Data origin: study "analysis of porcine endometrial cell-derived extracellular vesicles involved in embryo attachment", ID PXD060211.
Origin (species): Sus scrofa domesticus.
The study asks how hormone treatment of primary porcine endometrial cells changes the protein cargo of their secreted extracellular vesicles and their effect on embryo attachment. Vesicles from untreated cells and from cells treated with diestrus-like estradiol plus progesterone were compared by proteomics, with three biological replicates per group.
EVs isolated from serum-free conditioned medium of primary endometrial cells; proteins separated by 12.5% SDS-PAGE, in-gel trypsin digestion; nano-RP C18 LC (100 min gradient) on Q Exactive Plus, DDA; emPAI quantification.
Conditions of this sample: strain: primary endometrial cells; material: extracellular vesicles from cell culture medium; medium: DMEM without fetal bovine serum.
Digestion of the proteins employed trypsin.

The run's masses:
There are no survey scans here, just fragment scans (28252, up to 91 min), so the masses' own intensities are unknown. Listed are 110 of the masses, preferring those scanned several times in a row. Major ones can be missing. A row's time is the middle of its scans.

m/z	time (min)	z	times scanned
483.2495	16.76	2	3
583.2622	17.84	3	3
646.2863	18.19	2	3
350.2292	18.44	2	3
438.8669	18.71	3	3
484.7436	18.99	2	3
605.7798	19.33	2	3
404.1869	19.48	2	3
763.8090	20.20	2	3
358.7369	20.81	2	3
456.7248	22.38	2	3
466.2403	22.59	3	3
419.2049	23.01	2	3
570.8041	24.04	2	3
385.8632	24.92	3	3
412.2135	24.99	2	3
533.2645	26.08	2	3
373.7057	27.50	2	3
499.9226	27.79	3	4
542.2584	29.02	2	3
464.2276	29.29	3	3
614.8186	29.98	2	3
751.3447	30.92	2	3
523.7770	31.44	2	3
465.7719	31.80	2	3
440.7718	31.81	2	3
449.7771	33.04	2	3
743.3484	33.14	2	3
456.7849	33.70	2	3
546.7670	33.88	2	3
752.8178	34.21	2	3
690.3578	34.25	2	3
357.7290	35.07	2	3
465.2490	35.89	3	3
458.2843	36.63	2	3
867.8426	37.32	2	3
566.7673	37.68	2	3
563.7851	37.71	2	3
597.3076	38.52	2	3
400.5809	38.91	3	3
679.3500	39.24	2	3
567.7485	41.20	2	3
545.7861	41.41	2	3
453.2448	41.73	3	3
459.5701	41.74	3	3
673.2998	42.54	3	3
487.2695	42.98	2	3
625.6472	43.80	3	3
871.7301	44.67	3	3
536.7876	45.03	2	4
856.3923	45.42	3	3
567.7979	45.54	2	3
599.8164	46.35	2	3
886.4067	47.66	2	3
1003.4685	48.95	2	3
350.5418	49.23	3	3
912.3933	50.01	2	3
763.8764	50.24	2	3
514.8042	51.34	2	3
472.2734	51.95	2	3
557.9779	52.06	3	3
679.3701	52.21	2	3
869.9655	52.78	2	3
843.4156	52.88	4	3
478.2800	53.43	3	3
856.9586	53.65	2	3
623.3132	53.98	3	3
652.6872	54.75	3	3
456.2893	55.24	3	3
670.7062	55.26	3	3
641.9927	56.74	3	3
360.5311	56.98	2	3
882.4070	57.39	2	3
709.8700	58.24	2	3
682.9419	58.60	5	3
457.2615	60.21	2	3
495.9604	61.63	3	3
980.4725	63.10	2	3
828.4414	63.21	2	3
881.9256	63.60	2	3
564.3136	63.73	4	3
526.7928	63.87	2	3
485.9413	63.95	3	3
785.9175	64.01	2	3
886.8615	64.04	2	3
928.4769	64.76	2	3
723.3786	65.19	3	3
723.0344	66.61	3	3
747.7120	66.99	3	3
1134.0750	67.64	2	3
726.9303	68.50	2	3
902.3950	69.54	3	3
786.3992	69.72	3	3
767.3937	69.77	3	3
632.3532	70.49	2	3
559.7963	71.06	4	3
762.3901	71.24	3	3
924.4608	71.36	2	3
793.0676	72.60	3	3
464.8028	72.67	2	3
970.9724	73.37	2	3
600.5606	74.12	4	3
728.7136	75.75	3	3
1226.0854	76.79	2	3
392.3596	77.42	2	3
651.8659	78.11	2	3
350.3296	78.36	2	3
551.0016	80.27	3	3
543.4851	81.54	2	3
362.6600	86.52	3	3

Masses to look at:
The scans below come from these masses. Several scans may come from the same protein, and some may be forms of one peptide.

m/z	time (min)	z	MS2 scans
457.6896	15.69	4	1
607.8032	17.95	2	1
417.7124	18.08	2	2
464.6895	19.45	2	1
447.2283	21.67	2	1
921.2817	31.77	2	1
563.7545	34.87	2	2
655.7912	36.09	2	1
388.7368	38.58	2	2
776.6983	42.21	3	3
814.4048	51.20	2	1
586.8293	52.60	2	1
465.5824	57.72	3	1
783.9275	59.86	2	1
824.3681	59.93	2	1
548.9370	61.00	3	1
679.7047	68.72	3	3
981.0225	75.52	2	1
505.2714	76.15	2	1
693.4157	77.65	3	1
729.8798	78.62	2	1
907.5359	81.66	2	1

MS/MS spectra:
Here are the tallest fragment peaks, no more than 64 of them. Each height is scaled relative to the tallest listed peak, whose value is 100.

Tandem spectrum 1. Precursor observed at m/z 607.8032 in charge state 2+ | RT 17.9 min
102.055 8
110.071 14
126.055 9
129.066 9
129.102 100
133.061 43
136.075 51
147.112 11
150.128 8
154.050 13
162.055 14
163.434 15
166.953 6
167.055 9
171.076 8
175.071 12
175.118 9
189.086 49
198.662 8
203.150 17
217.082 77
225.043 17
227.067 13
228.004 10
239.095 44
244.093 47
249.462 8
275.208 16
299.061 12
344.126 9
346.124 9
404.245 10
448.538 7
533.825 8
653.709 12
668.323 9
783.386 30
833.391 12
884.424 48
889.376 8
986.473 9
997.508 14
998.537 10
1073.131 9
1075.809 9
Proposed peptide: SEITYTDEKK at M+1, 99%
Assignments: 147.112 (y1) | 275.208 (y2) | 404.245 (y3) | 783.386 (y6) | 884.424 (y7) | 997.508 (y8) | 217.082 (b2) | 129.102 (y1-H2O) | 189.086 (a2) | 346.124 (int. TDE) | 102.055 (E immonium) | 136.075 (Y immonium)

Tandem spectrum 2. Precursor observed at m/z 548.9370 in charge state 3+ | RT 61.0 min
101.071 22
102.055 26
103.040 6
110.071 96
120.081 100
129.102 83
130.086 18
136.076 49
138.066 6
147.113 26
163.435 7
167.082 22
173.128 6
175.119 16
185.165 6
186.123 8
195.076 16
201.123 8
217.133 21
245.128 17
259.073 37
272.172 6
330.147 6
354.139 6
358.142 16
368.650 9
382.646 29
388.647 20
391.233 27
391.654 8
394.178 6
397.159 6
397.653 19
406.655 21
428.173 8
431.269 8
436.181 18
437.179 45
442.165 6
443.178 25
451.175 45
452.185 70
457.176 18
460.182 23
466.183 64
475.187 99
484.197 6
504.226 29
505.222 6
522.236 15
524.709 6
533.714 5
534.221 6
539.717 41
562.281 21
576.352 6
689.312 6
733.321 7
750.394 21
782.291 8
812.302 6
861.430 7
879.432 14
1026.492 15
Proposed peptide: QM[+15.9949]VFPFEC[+71.0371]GKPFK, 90%
Assignments: 147.113 (y1) | 391.233 (y3) | 576.352 (y5) | 750.394 (y6) | 879.432 (y7) | 1026.492 (y8) | 562.281 (y9^2+) | 522.236 (b4) | 129.102 (y1-H2O) | 130.086 (y1-NH3) | 861.430 (y7-H2O) | 259.073 (b2-NH3) | 358.142 (b3-NH3) | 504.226 (b4-H2O) | 101.071 (a1) | 394.178 (int. M[+15.9949]VF) | 102.055 (E immonium) | 120.081 (F immonium)

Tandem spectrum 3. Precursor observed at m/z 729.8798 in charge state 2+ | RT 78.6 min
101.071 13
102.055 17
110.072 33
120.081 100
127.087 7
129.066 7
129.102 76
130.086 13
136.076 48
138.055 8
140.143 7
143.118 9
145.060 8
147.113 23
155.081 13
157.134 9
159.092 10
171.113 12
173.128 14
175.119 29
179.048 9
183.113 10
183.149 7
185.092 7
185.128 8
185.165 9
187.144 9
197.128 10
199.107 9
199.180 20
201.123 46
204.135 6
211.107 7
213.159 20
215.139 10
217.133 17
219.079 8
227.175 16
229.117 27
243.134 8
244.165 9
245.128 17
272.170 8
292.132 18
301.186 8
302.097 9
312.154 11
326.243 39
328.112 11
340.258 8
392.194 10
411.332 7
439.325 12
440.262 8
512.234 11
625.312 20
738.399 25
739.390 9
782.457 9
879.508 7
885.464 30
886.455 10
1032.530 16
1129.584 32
Proposed peptide: EVTPFFIIYC[+71.0371]R, 90%
Assignments: 175.119 (y1) | 625.312 (y4) | 738.399 (y5) | 885.464 (y6) | 1032.530 (y7) | 1129.584 (y8) | 229.117 (b2) | 211.107 (b2-H2O) | 312.154 (b3-H2O) | 102.055 (a1) | 201.123 (a2) | 392.194 (int. PFF) | 120.081 (F immonium) | 136.076 (Y immonium)

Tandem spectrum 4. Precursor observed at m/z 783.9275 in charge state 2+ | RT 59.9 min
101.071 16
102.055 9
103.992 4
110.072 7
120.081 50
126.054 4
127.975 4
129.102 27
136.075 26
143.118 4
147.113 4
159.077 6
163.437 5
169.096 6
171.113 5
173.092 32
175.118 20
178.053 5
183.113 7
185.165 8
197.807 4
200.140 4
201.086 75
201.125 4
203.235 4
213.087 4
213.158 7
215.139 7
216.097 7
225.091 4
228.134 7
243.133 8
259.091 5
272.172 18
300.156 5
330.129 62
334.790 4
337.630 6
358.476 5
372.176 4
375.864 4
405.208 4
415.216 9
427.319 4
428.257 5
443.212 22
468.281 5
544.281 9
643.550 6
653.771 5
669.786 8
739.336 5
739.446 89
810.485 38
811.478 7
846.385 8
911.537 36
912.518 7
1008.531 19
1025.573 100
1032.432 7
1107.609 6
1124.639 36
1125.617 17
Proposed peptide: AEELVNTAPLTGVPR, 99%
Assignments: 175.118 (y1) | 272.172 (y2) | 428.257 (y4) | 739.446 (y7) | 810.485 (y8) | 911.537 (y9) | 1025.573 (y10) | 1124.639 (y11) | 201.086 (b2) | 330.129 (b3) | 443.212 (b4) | 1008.531 (y10-NH3) | 1107.609 (y11-NH3) | 173.092 (a2) | 415.216 (a4) | 159.077 (int. TG) | 169.096 (int. AP) | 185.165 (int. LV-CO) | 213.158 (int. LV) | 215.139 (int. LT) | 216.097 (int. NT) | 243.133 (int. EL) | 259.091 (int. EE) | 372.176 (int. EEL) | 468.281 (int. PLTGV) | 102.055 (E immonium)

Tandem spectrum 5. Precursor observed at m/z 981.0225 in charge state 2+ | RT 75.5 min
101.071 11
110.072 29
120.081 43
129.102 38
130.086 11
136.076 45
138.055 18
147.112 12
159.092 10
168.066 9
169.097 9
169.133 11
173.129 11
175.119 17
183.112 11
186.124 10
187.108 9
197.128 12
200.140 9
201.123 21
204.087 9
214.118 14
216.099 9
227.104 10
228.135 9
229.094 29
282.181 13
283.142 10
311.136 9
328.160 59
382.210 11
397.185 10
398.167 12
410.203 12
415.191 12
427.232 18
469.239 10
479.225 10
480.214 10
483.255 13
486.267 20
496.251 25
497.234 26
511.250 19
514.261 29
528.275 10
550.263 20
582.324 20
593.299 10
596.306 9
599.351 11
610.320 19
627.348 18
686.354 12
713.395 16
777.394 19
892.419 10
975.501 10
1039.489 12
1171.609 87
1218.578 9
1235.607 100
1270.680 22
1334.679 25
Proposed peptide: ISVNNVVPVFDNLM(+15.99)QQK, 90%
Assignments: 147.112 (y1) | 550.263 (y4) | 777.394 (y6) | 892.419 (y7) | 1039.489 (y8) | 1235.607 (y10) | 1334.679 (y11) | 201.123 (b2) | 528.275 (b5) | 627.348 (b6) | 129.102 (y1-H2O) | 130.086 (y1-NH3) | 486.267 (y4-CH4SO) | 713.395 (y6-CH4SO) | 1171.609 (y10-CH4SO) | 1218.578 (y10-NH3) | 1270.680 (y11-CH4SO) | 183.112 (b2-H2O) | 282.181 (b3-H2O) | 511.250 (b5-NH3) | 610.320 (b6-NH3) | 173.129 (a2) | 599.351 (a6) | 328.160 (int. VNN) | 415.191 (int. SVNN) | 427.232 (int. VNNV) | 686.354 (int. PVFDNL) | 101.071 (Q immonium) | 120.081 (F immonium)

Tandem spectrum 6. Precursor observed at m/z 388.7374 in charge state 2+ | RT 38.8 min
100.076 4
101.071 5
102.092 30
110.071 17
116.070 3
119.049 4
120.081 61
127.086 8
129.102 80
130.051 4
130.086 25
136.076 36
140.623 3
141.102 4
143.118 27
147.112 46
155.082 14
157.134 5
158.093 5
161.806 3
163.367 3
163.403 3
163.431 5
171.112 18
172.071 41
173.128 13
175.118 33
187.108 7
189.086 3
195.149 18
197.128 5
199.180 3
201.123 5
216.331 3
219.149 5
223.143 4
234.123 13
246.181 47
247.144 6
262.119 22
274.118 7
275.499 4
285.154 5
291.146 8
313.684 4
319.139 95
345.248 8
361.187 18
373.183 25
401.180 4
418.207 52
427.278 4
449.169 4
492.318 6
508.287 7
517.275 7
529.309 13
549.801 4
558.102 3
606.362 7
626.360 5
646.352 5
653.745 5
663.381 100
Proposed peptide: IGNFVVK, 99%
Assignments: 147.112 (y1) | 246.181 (y2) | 345.248 (y3) | 492.318 (y4) | 606.362 (y5) | 663.381 (y6) | 171.112 (b2) | 285.154 (b3) | 129.102 (y1-H2O) | 130.086 (y1-NH3) | 646.352 (y6-NH3) | 143.118 (a2) | 319.139 (int. GNF) | 361.187 (int. NFV) | 418.207 (int. GNFV) | 120.081 (F immonium)

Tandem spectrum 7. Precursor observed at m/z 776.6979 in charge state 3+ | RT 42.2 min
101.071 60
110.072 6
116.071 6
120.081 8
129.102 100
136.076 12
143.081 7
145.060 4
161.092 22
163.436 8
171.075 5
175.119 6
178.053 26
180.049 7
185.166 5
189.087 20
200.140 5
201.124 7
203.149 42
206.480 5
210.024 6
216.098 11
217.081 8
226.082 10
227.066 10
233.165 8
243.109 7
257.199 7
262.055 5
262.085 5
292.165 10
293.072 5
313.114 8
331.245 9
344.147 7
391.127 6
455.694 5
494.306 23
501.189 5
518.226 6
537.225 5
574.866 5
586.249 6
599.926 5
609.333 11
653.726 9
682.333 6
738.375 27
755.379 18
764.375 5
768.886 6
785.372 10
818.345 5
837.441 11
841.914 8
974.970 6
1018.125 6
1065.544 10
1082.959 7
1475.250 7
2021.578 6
Proposed peptide: TSQNSELNNM(+15.99)QDLVEDYK(+56.03)K, 35%
Assignments: 494.306 (y3) | 609.333 (y4) | 738.375 (y5) | 837.441 (y6) | 1065.544 (y8) | 189.087 (b2) | 518.226 (b5) | 129.102 (y1-H2O) | 171.075 (b2-H2O) | 501.189 (b5-NH3) | 1082.959 (b18-NH3^2+) | 161.092 (a2) | 344.147 (int. VED) | 101.071 (Q immonium) | 136.076 (Y immonium)

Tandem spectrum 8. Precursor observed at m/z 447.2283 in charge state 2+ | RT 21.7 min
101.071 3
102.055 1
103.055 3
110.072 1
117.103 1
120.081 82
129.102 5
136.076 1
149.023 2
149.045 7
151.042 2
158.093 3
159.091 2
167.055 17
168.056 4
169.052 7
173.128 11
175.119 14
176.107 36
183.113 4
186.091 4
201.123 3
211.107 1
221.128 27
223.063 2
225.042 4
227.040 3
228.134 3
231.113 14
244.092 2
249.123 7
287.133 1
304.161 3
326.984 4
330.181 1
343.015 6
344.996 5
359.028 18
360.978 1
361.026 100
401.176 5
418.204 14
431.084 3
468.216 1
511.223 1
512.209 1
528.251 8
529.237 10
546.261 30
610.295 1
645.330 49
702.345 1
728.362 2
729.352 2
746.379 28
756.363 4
Proposed peptide: FTVQNER, 99%
Assignments: 175.119 (y1) | 304.161 (y2) | 418.204 (y3) | 546.261 (y4) | 645.330 (y5) | 746.379 (y6) | 249.123 (b2) | 158.093 (y1-NH3) | 287.133 (y2-NH3) | 401.176 (y3-NH3) | 528.251 (y4-H2O) | 529.237 (y4-NH3) | 728.362 (y6-H2O) | 729.352 (y6-NH3) | 231.113 (b2-H2O) | 330.181 (b3-H2O) | 221.128 (a2) | 173.128 (int. TV-CO) | 183.113 (int. TV-H2O) | 201.123 (int. TV) | 228.134 (int. VQ) | 244.092 (int. NE) | 101.071 (Q immonium) | 102.055 (E immonium) | 120.081 (F immonium)

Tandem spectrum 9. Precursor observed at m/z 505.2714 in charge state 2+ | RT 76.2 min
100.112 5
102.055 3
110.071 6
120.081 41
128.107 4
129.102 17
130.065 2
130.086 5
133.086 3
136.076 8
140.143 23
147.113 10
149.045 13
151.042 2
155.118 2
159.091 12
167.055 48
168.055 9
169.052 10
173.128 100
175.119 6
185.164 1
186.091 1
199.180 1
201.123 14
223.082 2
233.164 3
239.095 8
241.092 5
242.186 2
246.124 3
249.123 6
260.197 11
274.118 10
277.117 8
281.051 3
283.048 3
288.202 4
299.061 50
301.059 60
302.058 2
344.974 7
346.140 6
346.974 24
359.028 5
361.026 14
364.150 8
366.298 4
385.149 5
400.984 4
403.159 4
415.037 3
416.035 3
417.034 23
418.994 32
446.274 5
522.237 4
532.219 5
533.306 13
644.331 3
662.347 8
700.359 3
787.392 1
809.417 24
Proposed peptide: SLFESWLK, 99%
Assignments: 147.113 (y1) | 260.197 (y2) | 446.274 (y3) | 533.306 (y4) | 662.347 (y5) | 809.417 (y6) | 201.123 (b2) | 129.102 (y1-H2O) | 130.086 (y1-NH3) | 242.186 (y2-H2O) | 644.331 (y5-H2O) | 173.128 (a2) | 346.140 (int. FES-H2O) | 364.150 (int. FES) | 385.149 (int. ESW-H2O) | 403.159 (int. ESW) | 102.055 (E immonium) | 120.081 (F immonium) | 159.091 (W immonium)

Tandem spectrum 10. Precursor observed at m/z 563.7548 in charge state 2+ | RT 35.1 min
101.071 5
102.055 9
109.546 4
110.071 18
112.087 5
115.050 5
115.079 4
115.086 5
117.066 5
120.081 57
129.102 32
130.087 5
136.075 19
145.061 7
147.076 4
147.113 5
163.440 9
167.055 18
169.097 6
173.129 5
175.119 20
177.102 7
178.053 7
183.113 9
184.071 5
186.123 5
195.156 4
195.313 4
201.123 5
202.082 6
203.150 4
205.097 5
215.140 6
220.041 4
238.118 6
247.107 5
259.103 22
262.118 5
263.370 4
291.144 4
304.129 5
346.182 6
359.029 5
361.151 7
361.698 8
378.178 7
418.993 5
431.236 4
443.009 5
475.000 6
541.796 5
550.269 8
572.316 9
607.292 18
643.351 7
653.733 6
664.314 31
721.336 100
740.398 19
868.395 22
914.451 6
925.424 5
Proposed peptide: SGGGFGGGGFGGGR, 99%
Assignments: 175.119 (y1) | 346.182 (y4) | 550.269 (y6) | 607.292 (y7) | 664.314 (y8) | 721.336 (y9) | 868.395 (y10) | 925.424 (y11) | 145.061 (b2) | 202.082 (b3) | 259.103 (b4) | 184.071 (b3-H2O) | 117.066 (a2) | 115.050 (int. GG) | 177.102 (int. GF-CO) | 205.097 (int. GF) | 262.118 (int. GGF) | 112.087 (R-NH3 immonium) | 120.081 (F immonium)

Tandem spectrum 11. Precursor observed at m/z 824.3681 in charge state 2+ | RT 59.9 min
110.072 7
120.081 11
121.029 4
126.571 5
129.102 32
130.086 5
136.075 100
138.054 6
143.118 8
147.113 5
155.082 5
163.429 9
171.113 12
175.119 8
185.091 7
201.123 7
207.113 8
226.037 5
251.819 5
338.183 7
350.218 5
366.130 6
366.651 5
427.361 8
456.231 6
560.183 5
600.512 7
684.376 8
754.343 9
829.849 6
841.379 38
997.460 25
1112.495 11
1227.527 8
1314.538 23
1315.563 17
Proposed peptide: VAYSDDGVSWTEYR, 99%
Assignments: 175.119 (y1) | 338.183 (y2) | 754.343 (y5) | 841.379 (y6) | 997.460 (y8) | 1112.495 (y9) | 1227.527 (y10) | 1314.538 (y11) | 171.113 (b2) | 143.118 (a2) | 366.130 (int. YSD) | 136.075 (Y immonium)

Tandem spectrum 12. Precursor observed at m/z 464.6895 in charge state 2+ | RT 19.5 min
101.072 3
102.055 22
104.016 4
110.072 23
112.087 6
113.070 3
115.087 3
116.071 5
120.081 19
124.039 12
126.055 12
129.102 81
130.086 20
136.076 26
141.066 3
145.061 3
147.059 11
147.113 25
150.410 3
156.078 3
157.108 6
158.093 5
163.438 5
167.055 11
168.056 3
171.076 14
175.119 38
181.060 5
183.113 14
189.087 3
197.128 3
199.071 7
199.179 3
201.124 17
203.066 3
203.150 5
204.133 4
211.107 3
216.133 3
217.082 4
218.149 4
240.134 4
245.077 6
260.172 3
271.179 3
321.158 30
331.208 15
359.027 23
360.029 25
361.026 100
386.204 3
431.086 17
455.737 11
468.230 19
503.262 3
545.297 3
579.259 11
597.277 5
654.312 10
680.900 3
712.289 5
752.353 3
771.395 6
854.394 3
Proposed peptide: ESDEFC[+71.0371]K, 90%
Assignments: 147.113 (y1) | 321.158 (y2) | 468.230 (y3) | 597.277 (y4) | 712.289 (y5) | 217.082 (b2) | 129.102 (y1-H2O) | 130.086 (y1-NH3) | 579.259 (y4-H2O) | 199.071 (b2-H2O) | 102.055 (a1) | 189.087 (a2) | 120.081 (F immonium)

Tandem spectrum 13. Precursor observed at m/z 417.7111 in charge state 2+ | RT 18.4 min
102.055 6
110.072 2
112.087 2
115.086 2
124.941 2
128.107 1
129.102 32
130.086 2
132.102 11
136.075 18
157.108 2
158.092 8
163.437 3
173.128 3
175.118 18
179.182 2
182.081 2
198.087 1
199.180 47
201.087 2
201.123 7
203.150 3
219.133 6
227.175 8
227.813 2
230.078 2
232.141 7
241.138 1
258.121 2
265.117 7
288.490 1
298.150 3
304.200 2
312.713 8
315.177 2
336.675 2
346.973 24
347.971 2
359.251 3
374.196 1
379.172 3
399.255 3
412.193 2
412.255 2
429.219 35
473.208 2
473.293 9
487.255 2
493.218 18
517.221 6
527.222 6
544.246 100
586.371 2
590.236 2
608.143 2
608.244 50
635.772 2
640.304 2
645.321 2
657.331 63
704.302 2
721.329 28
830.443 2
Proposed peptide: ILDNM(+15.99)GR, 99%
Assignments: 175.118 (y1) | 232.141 (y2) | 379.172 (y3) | 493.218 (y4) | 608.244 (y5) | 721.329 (y6) | 227.175 (b2) | 157.108 (y1-H2O) | 158.092 (y1-NH3) | 315.177 (y3-CH4SO) | 429.219 (y4-CH4SO) | 544.246 (y5-CH4SO) | 590.236 (y5-H2O) | 657.331 (y6-CH4SO) | 704.302 (y6-NH3) | 199.180 (a2) | 112.087 (R-NH3 immonium)

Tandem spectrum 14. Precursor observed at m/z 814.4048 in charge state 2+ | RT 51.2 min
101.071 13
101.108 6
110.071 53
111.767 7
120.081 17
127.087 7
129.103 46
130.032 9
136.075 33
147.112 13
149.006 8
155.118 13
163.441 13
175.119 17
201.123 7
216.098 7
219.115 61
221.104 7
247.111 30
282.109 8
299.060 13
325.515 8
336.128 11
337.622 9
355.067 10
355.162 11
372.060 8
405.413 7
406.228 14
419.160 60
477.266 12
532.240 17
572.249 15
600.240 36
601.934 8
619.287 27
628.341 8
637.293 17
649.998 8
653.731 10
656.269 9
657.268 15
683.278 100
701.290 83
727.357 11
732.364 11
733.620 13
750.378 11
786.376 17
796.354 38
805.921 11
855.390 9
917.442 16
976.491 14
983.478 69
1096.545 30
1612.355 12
Proposed peptide: M(+15.99)VGDIIGAQSYASTAK, 99%
Assignments: 147.112 (y1) | 406.228 (y4) | 477.266 (y5) | 727.357 (y7) | 983.478 (y10) | 247.111 (b2) | 419.160 (b4) | 532.240 (b5) | 129.103 (y1-H2O) | 201.123 (y2-NH3) | 732.364 (y15-NH3^2+) | 355.162 (b4-CH4SO) | 219.115 (a2) | 101.071 (Q immonium) | 101.108 (K immonium) | 136.075 (Y immonium)

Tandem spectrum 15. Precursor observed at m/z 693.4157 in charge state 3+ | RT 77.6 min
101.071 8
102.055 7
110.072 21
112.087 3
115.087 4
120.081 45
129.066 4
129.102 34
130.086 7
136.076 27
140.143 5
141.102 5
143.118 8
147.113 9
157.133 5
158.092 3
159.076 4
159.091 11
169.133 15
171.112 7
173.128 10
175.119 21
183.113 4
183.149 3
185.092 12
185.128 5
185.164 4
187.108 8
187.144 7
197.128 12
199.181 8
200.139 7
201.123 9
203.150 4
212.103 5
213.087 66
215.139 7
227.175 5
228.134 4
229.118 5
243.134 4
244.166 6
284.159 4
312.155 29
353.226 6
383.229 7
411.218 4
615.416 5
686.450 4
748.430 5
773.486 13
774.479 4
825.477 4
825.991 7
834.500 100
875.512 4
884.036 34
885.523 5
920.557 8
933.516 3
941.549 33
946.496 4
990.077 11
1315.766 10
Proposed peptide: VPDVPVRPGQLFSATLLLR, 90%
Assignments: 175.119 (y1) | 615.416 (y5) | 686.450 (y6) | 773.486 (y7) | 920.557 (y8) | 1315.766 (y12) | 834.500 (y15^2+) | 884.036 (y16^2+) | 941.549 (y17^2+) | 990.077 (y18^2+) | 197.128 (b2) | 312.155 (b3) | 411.218 (b4) | 158.092 (y1-NH3) | 825.991 (y15-NH3^2+) | 875.512 (y16-NH3^2+) | 169.133 (a2) | 284.159 (a3) | 383.229 (a4) | 159.076 (int. SA) | 185.092 (int. PD-CO) | 187.144 (int. TL-CO) | 199.181 (int. LL-CO) | 213.087 (int. PD) | 215.139 (int. TL) | 227.175 (int. LL) | 353.226 (int. PVR) | 101.071 (Q immonium) | 112.087 (R-NH3 immonium) | 120.081 (F immonium)

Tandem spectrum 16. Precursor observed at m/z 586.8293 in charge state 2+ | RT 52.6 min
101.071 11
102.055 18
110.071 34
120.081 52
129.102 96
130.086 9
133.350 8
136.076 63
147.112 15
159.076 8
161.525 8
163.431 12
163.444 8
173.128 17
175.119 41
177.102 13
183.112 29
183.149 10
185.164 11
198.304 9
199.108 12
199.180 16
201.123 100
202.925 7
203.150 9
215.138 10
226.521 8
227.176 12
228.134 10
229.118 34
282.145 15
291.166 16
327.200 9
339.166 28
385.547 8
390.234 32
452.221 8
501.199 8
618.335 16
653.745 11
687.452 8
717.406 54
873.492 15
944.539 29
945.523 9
Proposed peptide: EVAGVVLDVGSK, 99%
Assignments: 147.112 (y1) | 291.166 (y3) | 390.234 (y4) | 717.406 (y7) | 944.539 (y10) | 229.118 (b2) | 129.102 (y1-H2O) | 130.086 (y1-NH3) | 282.145 (b3-H2O) | 339.166 (b4-H2O) | 102.055 (a1) | 201.123 (a2) | 228.134 (int. VAG) | 327.200 (int. VAGV)

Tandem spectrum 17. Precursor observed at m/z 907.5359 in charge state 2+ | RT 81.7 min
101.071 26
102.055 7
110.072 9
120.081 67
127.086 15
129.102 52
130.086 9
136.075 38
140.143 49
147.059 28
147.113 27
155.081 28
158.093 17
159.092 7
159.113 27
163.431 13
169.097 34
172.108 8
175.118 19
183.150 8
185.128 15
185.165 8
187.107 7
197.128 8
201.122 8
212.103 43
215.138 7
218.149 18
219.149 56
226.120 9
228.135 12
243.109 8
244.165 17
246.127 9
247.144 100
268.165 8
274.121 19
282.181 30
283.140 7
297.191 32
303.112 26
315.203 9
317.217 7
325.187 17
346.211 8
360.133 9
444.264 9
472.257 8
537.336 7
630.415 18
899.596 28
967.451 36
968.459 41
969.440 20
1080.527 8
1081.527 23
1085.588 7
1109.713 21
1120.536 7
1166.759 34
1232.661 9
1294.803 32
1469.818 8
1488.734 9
Proposed peptide: VFVC[+71.0371]GAGPIGLVSLLVAK, 90%
Assignments: 147.113 (y1) | 218.149 (y2) | 317.217 (y3) | 630.415 (y6) | 899.596 (y9) | 1109.713 (y11) | 1166.759 (y12) | 1294.803 (y14) | 247.144 (b2) | 346.211 (b3) | 1085.588 (b11) | 129.102 (y1-H2O) | 130.086 (y1-NH3) | 201.122 (y2-NH3) | 219.149 (a2) | 226.120 (int. AGP) | 268.165 (int. GPI) | 283.140 (int. GAGP) | 303.112 (int. C[+71.0371]GA) | 325.187 (int. GPIG) | 360.133 (int. C[+71.0371]GAG) | 120.081 (F immonium)

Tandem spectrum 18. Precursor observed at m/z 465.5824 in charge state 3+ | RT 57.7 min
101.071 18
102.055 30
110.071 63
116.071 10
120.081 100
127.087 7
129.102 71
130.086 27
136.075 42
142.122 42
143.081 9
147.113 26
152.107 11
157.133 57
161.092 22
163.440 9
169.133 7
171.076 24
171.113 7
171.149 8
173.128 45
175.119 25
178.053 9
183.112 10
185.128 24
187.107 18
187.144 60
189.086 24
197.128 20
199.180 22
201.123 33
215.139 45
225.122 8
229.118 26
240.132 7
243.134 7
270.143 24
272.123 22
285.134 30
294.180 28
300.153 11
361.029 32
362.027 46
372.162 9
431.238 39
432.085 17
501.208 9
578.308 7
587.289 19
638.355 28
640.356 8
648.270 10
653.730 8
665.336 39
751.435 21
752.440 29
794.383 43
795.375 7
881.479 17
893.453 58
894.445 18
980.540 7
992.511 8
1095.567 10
Proposed peptide: LTSTVVESFHFK, 99%
Assignments: 147.113 (y1) | 294.180 (y2) | 431.238 (y3) | 578.308 (y4) | 665.336 (y5) | 794.383 (y6) | 893.453 (y7) | 992.511 (y8) | 215.139 (b2) | 129.102 (y1-H2O) | 130.086 (y1-NH3) | 197.128 (b2-H2O) | 187.144 (a2) | 501.208 (int. ESFH) | 102.055 (E immonium) | 110.071 (H immonium) | 120.081 (F immonium)

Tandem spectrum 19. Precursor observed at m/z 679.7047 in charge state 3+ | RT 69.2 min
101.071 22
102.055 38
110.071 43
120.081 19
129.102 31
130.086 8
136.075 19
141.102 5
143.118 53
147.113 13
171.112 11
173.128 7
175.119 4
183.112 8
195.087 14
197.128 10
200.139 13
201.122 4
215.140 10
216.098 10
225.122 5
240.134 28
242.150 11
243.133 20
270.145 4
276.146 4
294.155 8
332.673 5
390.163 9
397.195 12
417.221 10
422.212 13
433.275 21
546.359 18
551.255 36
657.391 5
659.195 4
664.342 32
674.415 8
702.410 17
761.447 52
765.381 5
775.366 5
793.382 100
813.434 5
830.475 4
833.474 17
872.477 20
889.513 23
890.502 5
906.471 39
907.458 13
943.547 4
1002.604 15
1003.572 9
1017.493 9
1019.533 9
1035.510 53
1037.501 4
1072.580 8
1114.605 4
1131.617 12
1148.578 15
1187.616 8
Proposed peptide: IEELYKLLEVWIEFGR, 90%
Assignments: 175.119 (y1) | 906.471 (y7) | 1035.510 (y8) | 833.474 (y13^2+) | 243.133 (b2) | 889.513 (b7) | 1002.604 (b8) | 1131.617 (b9) | 225.122 (b2-H2O) | 872.477 (b7-NH3) | 1114.605 (b9-NH3) | 215.140 (a2) | 102.055 (E immonium) | 120.081 (F immonium) | 136.075 (Y immonium)

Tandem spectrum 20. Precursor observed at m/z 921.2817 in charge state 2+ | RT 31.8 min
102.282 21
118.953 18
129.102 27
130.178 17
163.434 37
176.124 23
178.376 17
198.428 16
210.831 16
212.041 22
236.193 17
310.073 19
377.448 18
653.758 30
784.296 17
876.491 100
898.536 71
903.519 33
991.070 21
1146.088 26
Proposed peptide: none found

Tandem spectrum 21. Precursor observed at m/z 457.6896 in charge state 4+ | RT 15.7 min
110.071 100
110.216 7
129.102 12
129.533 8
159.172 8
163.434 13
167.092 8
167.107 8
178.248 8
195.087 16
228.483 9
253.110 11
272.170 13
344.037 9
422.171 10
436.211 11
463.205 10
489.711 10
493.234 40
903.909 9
Proposed peptide: no reliable match

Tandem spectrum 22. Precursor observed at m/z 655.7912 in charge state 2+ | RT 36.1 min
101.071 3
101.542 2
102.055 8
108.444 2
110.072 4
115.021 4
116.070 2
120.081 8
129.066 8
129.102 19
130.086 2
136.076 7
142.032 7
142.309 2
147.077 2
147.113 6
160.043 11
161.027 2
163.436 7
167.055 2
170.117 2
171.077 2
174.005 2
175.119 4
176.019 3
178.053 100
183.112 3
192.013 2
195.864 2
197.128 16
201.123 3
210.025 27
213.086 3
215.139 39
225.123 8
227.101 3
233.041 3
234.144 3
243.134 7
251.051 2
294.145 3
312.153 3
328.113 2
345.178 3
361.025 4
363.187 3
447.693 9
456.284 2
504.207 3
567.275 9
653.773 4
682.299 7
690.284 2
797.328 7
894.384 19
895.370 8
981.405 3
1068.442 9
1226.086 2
Proposed peptide: EISSPDDGFESK, 99%
Assignments: 147.113 (y1) | 234.144 (y2) | 363.187 (y3) | 567.275 (y5) | 682.299 (y6) | 797.328 (y7) | 894.384 (y8) | 447.693 (y8^2+) | 981.405 (y9) | 1068.442 (y10) | 243.134 (b2) | 129.102 (y1-H2O) | 130.086 (y1-NH3) | 345.178 (y3-H2O) | 225.123 (b2-H2O) | 312.153 (b3-H2O) | 102.055 (a1) | 215.139 (a2) | 328.113 (int. PDD) | 120.081 (F immonium)

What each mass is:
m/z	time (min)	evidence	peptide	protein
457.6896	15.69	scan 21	unassigned	-
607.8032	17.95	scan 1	SEITYTDEKK at M+1	ORM1
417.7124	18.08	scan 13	ILDNM(+15.99)GR	PLSCR1
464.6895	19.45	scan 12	ESDEFC[+71.0371]K	Sorbitol dehydrogenase (A0A480UJV9)
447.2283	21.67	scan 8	FTVQNER	PLSCR1
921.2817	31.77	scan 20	unassigned	-
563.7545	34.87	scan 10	SGGGFGGGGFGGGR	KRT2 of Homo sapiens (or a close relative), a contaminant
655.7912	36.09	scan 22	EISSPDDGFESK	NAALAD2
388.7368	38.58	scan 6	IGNFVVK	Sorbitol dehydrogenase (A0A480UJV9)
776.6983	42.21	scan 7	TSQNSELNNM(+15.99)QDLVEDYK(+56.03)K (only a guess)	KRT2 of Homo sapiens (or a close relative), a contaminant, if the peptide is right
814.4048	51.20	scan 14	M(+15.99)VGDIIGAQSYASTAK	Uncharacterized protein (A0A8D1PCL8)
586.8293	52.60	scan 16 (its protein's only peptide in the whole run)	EVAGVVLDVGSK	CRYZL1 (rests on one peptide)
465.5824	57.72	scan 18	LTSTVVESFHFK	SLC34A2
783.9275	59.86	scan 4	AEELVNTAPLTGVPR	Transmembrane protein 132A isoform a (A0A480VYJ6)
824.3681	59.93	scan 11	VAYSDDGVSWTEYR	MFGE8
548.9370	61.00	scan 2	QM[+15.9949]VFPFEC[+71.0371]GKPFK	Galectin (A0A8D1CPB2)
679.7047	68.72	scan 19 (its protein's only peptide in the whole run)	IEELYKLLEVWIEFGR	Microtubule-actin cross-linking factor 1 (A0A4X1VUN3) (rests on one peptide)
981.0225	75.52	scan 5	ISVNNVVPVFDNLM(+15.99)QQK	CTSD
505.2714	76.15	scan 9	SLFESWLK	NAALAD2
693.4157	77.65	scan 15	VPDVPVRPGQLFSATLLLR	Transmembrane protein 132A isoform a (A0A480VYJ6)
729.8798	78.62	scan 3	EVTPFFIIYC[+71.0371]R	DSG1 of Homo sapiens, a contaminant
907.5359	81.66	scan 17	VFVC[+71.0371]GAGPIGLVSLLVAK	Sorbitol dehydrogenase (A0A480UJV9)

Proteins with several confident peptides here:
- Scans 4 and 15: 2 peptides of Transmembrane protein 132A isoform a (A0A480VYJ6). These scans cover residues 260-278 and 406-420 of its 1024 residues.
- Scans 6, 12 and 17: 3 peptides of Sorbitol dehydrogenase (A0A480UJV9). These scans cover residues 56-62, 100-106 and 175-192 of its 356 residues.
- Scans 8 and 13: 2 peptides of Phospholipid scramblase (PLSCR1, A0A8D0UHS5). These scans cover residues 168-174 and 221-227 of its 321 residues.
- Scans 9 and 22: 2 peptides of N-acetylated-alpha-linked acidic dipeptidase 2 (NAALAD2, A0A8D1G8N6). These scans cover residues 470-489 of its 741 residues.